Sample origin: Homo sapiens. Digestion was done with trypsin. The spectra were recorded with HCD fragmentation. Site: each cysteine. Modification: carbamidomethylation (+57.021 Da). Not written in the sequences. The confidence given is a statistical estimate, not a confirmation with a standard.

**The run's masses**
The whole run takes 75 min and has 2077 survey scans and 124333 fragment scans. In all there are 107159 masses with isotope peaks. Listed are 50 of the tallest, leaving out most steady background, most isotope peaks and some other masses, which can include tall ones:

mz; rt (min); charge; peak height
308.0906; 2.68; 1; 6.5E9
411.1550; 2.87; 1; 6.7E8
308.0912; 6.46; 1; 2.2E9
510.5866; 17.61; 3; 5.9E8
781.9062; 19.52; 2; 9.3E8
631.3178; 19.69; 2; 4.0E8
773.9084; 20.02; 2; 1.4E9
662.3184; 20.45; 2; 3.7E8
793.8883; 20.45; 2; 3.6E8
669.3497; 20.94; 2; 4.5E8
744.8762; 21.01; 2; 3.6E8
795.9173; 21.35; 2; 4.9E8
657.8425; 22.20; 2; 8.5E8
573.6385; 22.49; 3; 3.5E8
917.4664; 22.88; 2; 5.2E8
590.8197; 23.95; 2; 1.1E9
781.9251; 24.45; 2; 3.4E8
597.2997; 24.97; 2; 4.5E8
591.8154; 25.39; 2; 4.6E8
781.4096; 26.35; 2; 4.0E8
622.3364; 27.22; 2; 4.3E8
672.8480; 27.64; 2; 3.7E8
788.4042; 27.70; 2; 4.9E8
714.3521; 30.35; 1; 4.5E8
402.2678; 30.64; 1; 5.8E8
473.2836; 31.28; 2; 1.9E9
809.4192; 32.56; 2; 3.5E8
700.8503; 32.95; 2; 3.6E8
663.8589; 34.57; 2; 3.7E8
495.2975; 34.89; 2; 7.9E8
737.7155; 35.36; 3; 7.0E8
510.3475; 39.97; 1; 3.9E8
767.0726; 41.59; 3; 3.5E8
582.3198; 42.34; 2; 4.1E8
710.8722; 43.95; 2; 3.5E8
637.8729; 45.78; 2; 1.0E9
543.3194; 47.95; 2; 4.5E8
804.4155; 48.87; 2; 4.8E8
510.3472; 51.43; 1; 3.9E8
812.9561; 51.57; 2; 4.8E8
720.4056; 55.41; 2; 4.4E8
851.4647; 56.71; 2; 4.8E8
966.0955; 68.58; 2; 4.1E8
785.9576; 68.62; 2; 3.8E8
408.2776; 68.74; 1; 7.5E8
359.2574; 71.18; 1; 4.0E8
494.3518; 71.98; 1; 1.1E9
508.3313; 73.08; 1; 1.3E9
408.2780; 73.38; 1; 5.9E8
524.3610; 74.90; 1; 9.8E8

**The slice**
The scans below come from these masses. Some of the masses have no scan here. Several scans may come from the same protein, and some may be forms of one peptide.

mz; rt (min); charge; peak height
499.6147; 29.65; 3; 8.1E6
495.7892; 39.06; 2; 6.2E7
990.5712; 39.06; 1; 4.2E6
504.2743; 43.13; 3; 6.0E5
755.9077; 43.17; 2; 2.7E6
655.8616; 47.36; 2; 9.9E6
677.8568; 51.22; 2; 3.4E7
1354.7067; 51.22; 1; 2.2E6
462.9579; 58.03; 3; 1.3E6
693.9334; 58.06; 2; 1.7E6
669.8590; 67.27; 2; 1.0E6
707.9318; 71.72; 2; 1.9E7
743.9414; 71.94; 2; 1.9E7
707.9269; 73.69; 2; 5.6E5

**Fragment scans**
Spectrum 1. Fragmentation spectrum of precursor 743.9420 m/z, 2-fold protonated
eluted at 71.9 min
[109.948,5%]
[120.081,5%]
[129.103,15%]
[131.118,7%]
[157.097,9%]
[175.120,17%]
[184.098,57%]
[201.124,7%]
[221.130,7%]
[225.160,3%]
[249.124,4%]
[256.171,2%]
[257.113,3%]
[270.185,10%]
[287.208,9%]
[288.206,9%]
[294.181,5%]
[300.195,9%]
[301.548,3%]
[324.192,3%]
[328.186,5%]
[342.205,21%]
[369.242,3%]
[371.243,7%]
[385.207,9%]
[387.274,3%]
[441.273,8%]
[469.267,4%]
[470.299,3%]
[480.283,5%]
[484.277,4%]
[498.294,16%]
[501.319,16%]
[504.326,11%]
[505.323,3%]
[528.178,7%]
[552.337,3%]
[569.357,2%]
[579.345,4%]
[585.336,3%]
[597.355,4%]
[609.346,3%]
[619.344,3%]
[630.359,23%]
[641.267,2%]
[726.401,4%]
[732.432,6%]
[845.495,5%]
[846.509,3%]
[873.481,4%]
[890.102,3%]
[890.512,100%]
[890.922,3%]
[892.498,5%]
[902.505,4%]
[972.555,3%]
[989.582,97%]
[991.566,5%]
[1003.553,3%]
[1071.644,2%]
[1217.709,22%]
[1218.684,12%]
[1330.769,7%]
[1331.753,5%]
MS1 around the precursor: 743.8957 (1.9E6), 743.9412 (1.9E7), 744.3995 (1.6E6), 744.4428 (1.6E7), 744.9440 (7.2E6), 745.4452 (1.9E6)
Match: GVLK[+100.0160]VFLENVIR
How sure: very likely, 90%
From: Histone H4 (H4C1, P62805)
Peak annotations: {"890.512": "y7", "989.582": "y8", "630.359": "y5", "1217.709": "y9", "342.205": "int LK[+100.0160]", "175.120": "y1", "498.294": "b4", "501.319": "y4", "129.103": "a2", "270.185": "b3", "157.097": "b2", "288.206": "y2", "300.195": "int K[+100.0160]V-CO", "441.273": "int VLK[+100.0160]", "1330.769": "y10", "328.186": "int K[+100.0160]V", "120.081": "immonium F", "480.283": "b4-H2O", "873.481": "y7-NH3", "579.345": "b5-H2O", "726.401": "y6-NH3", "597.355": "b5", "387.274": "y3", "972.555": "y8-NH3", "609.346": "y9++", "470.299": "a4"}

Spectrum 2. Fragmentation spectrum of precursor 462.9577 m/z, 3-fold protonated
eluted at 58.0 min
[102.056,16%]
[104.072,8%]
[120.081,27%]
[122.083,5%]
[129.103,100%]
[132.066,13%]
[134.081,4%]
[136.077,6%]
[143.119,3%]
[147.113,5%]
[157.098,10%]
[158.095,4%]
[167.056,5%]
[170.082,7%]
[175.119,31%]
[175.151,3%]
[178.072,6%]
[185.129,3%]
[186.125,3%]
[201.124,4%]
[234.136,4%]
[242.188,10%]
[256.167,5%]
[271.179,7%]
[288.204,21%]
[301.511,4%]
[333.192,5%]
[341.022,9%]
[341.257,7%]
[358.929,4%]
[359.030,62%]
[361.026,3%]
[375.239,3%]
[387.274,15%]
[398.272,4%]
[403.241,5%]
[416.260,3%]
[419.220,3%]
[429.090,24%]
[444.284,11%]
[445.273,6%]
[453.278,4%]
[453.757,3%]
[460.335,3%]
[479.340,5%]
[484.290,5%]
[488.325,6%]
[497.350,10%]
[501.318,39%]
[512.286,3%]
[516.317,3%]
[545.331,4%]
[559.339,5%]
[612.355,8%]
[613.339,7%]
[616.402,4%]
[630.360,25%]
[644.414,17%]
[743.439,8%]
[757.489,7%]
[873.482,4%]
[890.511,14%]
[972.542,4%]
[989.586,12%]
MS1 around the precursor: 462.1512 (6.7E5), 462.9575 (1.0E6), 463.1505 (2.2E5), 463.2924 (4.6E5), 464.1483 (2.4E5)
Relative to scan 1, this peptide measures about 100.02 Da lighter. The peaks in common include that scan's b2, y1, y2, y3, y4, y5, y7 and y8. Shifted by that mass, divided by the ion's charge: scan 1's b4 to 398.272, y9++ to 559.339.
Match: GVLKVFLENVIR
How sure: near certain, 99%
From: Histone H4 (H4C1, P62805)
Peak annotations: {"129.103": "a2", "501.318": "y4", "175.119": "y1", "120.081": "immonium F", "630.360": "y5", "288.204": "y2", "644.414": "b6", "102.056": "immonium E", "387.274": "y3", "890.511": "y7", "989.586": "y8", "497.350": "b5", "157.098": "b2", "242.188": "a3", "612.355": "y5-H2O", "743.439": "y6", "757.489": "b7", "613.339": "y5-NH3", "341.257": "int VLK", "271.179": "y2-NH3", "488.325": "int LKVF", "479.340": "b5-H2O", "484.290": "y4-NH3", "559.339": "y9++", "158.095": "y1-NH3", "972.542": "y8-NH3", "873.482": "y7-NH3", "398.272": "b4", "375.239": "int KVF"}

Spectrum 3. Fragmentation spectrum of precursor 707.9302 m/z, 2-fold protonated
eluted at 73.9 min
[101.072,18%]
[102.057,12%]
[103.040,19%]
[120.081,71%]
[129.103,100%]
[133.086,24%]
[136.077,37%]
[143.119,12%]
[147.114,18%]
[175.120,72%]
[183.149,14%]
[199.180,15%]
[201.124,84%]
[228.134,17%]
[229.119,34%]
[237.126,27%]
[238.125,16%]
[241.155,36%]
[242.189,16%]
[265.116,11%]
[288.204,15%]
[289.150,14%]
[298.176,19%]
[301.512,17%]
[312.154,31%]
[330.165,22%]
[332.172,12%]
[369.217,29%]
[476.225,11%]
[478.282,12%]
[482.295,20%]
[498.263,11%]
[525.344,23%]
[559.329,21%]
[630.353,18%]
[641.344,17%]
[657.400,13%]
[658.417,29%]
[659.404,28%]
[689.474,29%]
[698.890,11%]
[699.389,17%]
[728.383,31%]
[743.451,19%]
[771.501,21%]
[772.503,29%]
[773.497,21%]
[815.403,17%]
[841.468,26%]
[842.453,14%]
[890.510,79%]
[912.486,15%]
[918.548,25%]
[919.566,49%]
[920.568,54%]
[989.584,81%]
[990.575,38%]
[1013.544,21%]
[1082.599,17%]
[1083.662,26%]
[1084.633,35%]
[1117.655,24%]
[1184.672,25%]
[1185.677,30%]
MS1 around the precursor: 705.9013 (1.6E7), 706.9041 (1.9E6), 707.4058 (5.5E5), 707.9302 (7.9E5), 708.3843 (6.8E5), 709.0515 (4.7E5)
Against scan 2, this peptide measures about 27.99 Da heavier. The peaks in common include that scan's y1, y2, y5, y6, y7, y8 and y9++. Moved by the same mass: that scan's b5 to 525.344.
Match: [+27.9949]-GVLKVFLENVIR
How sure: likely, 75%
Alternatives: GVLK[+27.9949]VFLENVIR (long shot, 5%)
From: Histone H4 (H4C1, P62805)
Peak annotations for the first candidate: {"989.584": "y8", "890.510": "y7", "175.120": "y1", "120.081": "immonium F", "1117.655": "y9", "525.344": "b5", "559.329": "y9++", "298.176": "b3", "743.451": "y6", "630.353": "y5", "288.204": "y2", "102.057": "immonium E"}

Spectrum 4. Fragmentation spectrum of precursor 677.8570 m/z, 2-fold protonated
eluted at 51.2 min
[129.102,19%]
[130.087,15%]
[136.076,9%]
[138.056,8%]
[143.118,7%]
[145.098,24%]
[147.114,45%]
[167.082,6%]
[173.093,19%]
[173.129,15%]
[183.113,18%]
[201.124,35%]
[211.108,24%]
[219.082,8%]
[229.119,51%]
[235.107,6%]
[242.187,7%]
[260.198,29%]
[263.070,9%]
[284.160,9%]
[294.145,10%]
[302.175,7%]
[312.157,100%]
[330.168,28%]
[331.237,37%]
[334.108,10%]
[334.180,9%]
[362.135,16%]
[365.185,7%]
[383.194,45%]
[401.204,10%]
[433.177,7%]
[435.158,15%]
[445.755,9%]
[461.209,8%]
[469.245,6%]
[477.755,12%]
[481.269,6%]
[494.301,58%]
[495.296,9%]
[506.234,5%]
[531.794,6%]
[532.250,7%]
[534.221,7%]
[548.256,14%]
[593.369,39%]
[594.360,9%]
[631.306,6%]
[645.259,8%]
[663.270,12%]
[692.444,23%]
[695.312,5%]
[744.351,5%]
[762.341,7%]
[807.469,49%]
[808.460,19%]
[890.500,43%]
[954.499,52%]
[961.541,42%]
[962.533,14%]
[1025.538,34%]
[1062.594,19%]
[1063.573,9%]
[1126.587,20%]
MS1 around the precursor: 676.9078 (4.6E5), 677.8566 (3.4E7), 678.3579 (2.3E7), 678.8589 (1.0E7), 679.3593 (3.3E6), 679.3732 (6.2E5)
Match: [+27.9949]-TVTAM[+15.9949]DVVYALK
How sure: very likely, 90%
From: Histone H4 (H4C1, P62805)
Peak annotations: {"312.157": "b3-H2O", "494.301": "y4", "954.499": "y8", "229.119": "b2", "807.469": "y7", "383.194": "b4-H2O", "147.114": "y1", "890.500": "y8-CH4SO", "961.541": "y9-CH4SO", "593.369": "y5", "331.237": "y3", "201.124": "a2", "1025.538": "y9", "260.198": "y2", "330.168": "b3", "145.098": "int TA-CO", "211.108": "b2-H2O", "692.444": "y6", "1126.587": "y10", "129.102": "y1-H2O", "173.093": "int TA", "1062.594": "y10-CH4SO", "130.087": "y1-NH3", "435.158": "int TAM[+15.9949]D", "663.270": "b6", "477.755": "y8++", "334.108": "int AM[+15.9949]D", "401.204": "b4", "263.070": "int M[+15.9949]D", "445.755": "y8-CH4SO++", "136.076": "immonium Y", "334.180": "int VYA", "219.082": "int AM[+15.9949]", "645.259": "b6-H2O", "461.209": "int M[+15.9949]DVV", "302.175": "a3", "433.177": "int AM[+15.9949]DV", "762.341": "b7", "242.187": "y2-H2O", "235.107": "int YA", "469.245": "y8-NH3++"}

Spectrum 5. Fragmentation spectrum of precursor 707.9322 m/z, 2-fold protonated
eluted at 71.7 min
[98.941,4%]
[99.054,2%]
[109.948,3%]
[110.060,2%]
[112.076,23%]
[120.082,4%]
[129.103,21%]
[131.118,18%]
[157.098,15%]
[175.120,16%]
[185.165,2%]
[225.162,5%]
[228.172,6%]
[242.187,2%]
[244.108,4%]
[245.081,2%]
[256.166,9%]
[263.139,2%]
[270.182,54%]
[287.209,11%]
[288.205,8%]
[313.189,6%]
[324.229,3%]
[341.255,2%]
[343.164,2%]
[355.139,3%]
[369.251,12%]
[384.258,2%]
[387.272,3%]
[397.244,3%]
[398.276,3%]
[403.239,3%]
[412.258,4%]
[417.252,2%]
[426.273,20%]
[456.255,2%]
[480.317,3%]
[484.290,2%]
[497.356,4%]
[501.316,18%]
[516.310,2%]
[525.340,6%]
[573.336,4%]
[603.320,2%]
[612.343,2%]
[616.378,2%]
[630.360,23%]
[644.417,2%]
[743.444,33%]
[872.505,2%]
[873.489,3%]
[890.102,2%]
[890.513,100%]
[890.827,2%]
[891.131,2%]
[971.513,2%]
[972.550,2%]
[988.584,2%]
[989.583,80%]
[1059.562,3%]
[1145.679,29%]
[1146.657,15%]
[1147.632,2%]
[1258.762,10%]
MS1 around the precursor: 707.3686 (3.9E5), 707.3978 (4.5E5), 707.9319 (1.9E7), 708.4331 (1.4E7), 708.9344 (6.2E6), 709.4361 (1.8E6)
Relative to scan 2, this peptide measures about 28.00 Da heavier. Shared peaks include scan 2's y1, y2, y3, y4, y5, y6, y7 and y8. Moved by the same mass, divided by the ion's charge: that scan's b4 to 426.273, b5 to 525.340, y9++ to 573.336.
Match: GVLK[+27.9949]VFLENVIR
How sure: very likely, 90%
From: Histone H4 (H4C1, P62805)
Peak annotations: {"890.513": "y7", "989.583": "y8", "270.182": "b3", "743.444": "y6", "1145.679": "y9", "630.360": "y5", "129.103": "a2", "426.273": "b4", "501.316": "y4", "175.120": "y1", "157.098": "b2", "369.251": "int VLK[+27.9949]", "1258.762": "y10", "256.166": "int K[+27.9949]V", "288.205": "y2", "525.340": "b5", "228.172": "int K[+27.9949]V-CO", "120.082": "immonium F", "573.336": "y9++", "387.272": "y3", "398.276": "a4", "873.489": "y7-NH3", "403.239": "int K[+27.9949]VF", "972.550": "y8-NH3", "343.164": "int ENV", "242.187": "a3", "484.290": "y4-NH3", "872.505": "y7-H2O"}

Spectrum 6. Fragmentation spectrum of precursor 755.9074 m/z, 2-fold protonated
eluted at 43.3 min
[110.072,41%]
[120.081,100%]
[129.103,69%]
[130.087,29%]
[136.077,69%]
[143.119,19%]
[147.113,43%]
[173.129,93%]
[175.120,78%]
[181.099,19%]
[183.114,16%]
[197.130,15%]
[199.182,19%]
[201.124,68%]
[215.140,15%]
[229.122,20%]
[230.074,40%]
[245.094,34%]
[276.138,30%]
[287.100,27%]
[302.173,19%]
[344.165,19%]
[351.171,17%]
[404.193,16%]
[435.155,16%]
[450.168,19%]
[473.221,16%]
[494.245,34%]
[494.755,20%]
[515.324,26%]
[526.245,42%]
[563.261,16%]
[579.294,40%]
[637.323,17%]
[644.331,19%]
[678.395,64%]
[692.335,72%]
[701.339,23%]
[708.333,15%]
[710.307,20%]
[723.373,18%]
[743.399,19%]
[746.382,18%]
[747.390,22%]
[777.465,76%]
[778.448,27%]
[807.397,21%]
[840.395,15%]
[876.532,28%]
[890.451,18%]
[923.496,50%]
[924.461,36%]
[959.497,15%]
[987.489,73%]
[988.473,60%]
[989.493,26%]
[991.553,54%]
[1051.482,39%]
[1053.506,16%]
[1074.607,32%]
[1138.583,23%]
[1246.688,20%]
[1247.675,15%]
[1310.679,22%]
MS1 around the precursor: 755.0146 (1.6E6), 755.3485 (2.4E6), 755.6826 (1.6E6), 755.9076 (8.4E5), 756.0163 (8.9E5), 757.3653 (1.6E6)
Match: TVTAM[+15.9949]DVVYALK[+27.9949]R
How sure: very likely, 90%
From: Histone H4 (H4C1, P62805)
Peak annotations: {"173.129": "a2", "175.120": "y1", "777.465": "y6", "136.077": "immonium Y", "201.124": "b2", "678.395": "y5", "991.553": "y8", "876.532": "y7", "515.324": "y4", "1138.583": "y9", "1310.679": "y11", "747.390": "p-NH3++", "1246.688": "y11-CH4SO", "302.173": "b3", "435.155": "int TAM[+15.9949]D", "183.114": "b2-H2O"}

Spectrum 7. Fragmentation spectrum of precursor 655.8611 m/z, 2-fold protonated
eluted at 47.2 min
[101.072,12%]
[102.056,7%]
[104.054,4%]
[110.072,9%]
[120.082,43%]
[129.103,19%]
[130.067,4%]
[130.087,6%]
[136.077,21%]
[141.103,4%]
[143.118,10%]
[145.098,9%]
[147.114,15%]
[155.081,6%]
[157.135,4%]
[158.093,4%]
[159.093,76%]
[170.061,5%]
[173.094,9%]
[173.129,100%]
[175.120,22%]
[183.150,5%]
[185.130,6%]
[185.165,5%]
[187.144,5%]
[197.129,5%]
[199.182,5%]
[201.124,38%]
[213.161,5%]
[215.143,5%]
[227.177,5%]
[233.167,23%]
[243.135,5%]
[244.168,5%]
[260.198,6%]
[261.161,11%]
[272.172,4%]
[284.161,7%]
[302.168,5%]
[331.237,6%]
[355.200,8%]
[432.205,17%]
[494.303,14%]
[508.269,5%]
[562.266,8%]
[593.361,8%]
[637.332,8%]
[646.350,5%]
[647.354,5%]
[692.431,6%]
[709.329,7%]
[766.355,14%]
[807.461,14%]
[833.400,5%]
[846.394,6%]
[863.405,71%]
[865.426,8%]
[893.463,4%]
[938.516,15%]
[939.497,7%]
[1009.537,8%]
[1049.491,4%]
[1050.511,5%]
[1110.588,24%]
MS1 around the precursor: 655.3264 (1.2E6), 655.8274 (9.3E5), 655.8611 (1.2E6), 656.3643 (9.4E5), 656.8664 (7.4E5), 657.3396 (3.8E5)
Compared with scan 4, the neutral mass is about 43.99 Da lighter. Recurring here: that scan's y1, y2, y3, y4, y5, y6 and y7.
Match: TVTAMDVVYALK
How sure: near certain, 99%
From: Histone H4 (H4C1, P62805)
Peak annotations: {"173.129": "a2", "201.124": "b2", "1110.588": "y10", "136.077": "immonium Y", "129.103": "y1-H2O", "147.114": "y1", "938.516": "y8", "494.303": "y4", "807.461": "y7", "355.200": "b4-H2O", "1009.537": "y9", "593.361": "y5", "284.161": "b3-H2O", "260.198": "y2", "331.237": "y3", "692.431": "y6", "130.087": "y1-NH3", "302.168": "b3", "647.354": "p-NH3++", "104.054": "immonium M"}

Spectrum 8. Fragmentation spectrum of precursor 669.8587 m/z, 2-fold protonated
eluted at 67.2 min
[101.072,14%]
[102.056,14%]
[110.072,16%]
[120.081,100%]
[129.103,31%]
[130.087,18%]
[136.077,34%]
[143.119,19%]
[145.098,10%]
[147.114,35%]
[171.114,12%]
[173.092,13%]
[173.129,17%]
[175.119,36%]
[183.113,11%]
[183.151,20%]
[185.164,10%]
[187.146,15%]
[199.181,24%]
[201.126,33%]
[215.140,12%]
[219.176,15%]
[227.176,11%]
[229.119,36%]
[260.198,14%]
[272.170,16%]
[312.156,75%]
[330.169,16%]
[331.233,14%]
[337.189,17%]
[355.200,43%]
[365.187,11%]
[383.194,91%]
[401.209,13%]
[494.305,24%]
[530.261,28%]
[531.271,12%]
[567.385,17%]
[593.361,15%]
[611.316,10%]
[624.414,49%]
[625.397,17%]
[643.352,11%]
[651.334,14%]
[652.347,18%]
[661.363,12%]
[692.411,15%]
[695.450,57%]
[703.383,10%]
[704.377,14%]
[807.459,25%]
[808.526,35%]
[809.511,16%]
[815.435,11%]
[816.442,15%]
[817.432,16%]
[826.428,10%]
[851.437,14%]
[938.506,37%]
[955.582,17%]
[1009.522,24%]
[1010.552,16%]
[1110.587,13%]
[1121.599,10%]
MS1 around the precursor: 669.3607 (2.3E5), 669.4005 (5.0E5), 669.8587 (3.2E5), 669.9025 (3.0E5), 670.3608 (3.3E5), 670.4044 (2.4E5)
Against scan 4, the neutral mass is about 16.00 Da lighter. Recurring here: scan 4's b3, b4, y1, y2, y3, y4, y5 and y7. Moved by the same mass: scan 4's y8 to 938.506, y9 to 1009.522, y10 to 1110.587.
Match: [+27.9949]-TVTAMDVVYALK
How sure: very likely, 85%
From: Histone H4 (H4C1, P62805)
Peak annotations: {"383.194": "b4-H2O", "312.156": "b3-H2O", "938.506": "y8", "229.119": "b2", "147.114": "y1", "136.077": "immonium Y", "201.126": "a2", "129.103": "y1-H2O", "807.459": "y7", "1009.522": "y9", "494.305": "y4", "130.087": "y1-NH3", "330.169": "b3", "593.361": "y5", "260.198": "y2", "331.233": "y3", "102.056": "a1", "1110.587": "y10", "401.209": "b4"}

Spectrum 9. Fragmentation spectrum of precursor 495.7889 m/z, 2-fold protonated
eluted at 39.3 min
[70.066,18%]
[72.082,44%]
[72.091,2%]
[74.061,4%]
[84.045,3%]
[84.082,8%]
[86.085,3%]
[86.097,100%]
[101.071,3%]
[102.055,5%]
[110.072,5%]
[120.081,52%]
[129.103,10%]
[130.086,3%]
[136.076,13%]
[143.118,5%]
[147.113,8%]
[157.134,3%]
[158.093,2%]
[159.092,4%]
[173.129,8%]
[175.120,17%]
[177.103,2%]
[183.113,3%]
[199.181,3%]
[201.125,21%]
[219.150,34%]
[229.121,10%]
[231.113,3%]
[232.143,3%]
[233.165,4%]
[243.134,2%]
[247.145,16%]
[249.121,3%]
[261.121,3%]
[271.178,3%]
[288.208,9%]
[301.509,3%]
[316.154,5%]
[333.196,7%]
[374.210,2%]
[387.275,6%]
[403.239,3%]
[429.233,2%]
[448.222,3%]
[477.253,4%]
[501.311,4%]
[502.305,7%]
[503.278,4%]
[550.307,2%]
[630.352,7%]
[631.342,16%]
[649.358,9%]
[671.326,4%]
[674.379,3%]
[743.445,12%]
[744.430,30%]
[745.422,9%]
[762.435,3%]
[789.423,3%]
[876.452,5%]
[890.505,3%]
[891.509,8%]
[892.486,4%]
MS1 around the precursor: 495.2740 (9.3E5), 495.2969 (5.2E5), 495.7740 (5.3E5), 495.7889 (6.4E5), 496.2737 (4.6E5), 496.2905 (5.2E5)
Against scan 2, the neutral mass is about 396.29 Da lighter. Shared peaks include that scan's y1, y2 and y3.
Match: VFLEN[+0.9840]VIR
How sure: near certain, 99%
From: Histone H4 (H4C1, P62805)
Peak annotations: {"86.097": "immonium L/I", "120.081": "immonium F", "72.082": "immonium V", "219.150": "a2", "744.430": "y6", "175.120": "y1", "247.145": "b2", "631.342": "y5", "288.208": "y2", "891.509": "y7", "502.305": "y4", "387.275": "y3", "102.055": "immonium E", "84.045": "immonium E-H2O", "271.178": "y2-NH3", "243.134": "int LE", "158.093": "y1-NH3"}

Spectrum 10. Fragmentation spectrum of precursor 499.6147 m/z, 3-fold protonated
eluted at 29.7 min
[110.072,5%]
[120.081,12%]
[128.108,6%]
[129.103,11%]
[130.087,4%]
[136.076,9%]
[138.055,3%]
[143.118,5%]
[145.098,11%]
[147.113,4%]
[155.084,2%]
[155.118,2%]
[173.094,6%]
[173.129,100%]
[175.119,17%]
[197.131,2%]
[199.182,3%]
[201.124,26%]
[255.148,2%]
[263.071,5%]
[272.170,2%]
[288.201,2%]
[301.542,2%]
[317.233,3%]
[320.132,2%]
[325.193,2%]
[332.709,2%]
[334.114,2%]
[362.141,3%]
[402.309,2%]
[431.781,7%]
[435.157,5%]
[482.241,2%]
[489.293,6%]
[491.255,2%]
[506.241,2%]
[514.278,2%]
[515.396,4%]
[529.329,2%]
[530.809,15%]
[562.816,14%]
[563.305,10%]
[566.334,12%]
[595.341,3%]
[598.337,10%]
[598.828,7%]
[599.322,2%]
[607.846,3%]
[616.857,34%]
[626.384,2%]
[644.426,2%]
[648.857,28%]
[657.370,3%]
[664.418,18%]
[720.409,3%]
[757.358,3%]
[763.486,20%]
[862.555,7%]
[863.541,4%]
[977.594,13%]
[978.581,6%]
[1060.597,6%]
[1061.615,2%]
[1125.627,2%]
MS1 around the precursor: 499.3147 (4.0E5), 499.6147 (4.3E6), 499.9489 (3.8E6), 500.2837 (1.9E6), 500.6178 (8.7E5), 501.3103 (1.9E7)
Compared with scan 6, this peptide measures about 13.98 Da lighter. Recurring here: scan 6's b2 and y1. Shifted by that mass: that scan's y5 to 664.418, y6 to 763.486, y7 to 862.555, y8 to 977.594.
Match: TVTAM[+15.9949]DVVYALK[+14.0157]R
How sure: very likely, 90%
From: Histone H4 (H4C1, P62805)
Peak annotations: {"173.129": "a2", "616.857": "y11-CH4SO++", "648.857": "y11++", "201.124": "b2", "763.486": "y6", "664.418": "y5", "175.119": "y1", "562.816": "y9++", "977.594": "y8", "566.334": "y10-CH4SO++", "145.098": "int TA-CO", "598.337": "y10++", "136.076": "immonium Y", "862.555": "y7", "431.781": "y7++", "173.094": "int TA", "489.293": "y8++", "435.157": "int TAM[+15.9949]D", "263.071": "int M[+15.9949]D", "362.141": "int M[+15.9949]DV", "317.233": "y2", "332.709": "y5++", "155.084": "int TA-H2O", "320.132": "int TAM[+15.9949]"}

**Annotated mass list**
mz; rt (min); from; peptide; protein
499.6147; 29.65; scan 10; TVTAM[+15.9949]DVVYALK[+14.0157]R; H4C1
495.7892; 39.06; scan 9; VFLEN[+0.9840]VIR; H4C1
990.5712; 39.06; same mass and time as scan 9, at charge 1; VFLEN[+0.9840]VIR; H4C1
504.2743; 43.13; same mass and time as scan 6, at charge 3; TVTAM[+15.9949]DVVYALK[+27.9949]R; H4C1
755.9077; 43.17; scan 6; TVTAM[+15.9949]DVVYALK[+27.9949]R; H4C1
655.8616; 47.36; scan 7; TVTAMDVVYALK; H4C1
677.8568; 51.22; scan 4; [+27.9949]-TVTAM[+15.9949]DVVYALK; H4C1
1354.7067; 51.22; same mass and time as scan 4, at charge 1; [+27.9949]-TVTAM[+15.9949]DVVYALK; H4C1
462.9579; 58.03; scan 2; GVLKVFLENVIR; H4C1
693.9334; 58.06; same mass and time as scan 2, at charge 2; GVLKVFLENVIR; H4C1
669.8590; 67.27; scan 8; [+27.9949]-TVTAMDVVYALK; H4C1
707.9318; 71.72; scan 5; GVLK[+27.9949]VFLENVIR; H4C1
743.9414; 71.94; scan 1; GVLK[+100.0160]VFLENVIR; H4C1
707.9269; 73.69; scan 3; [+27.9949]-GVLKVFLENVIR (site uncertain); H4C1

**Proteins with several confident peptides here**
- Scans 1, 2, 3, 4, 5, 6, 7, 8, 9 and 10: 4 peptides of Histone H4 (H4C1, P62805). These scans cover residues 57-68 and 81-93 of its 103 residues.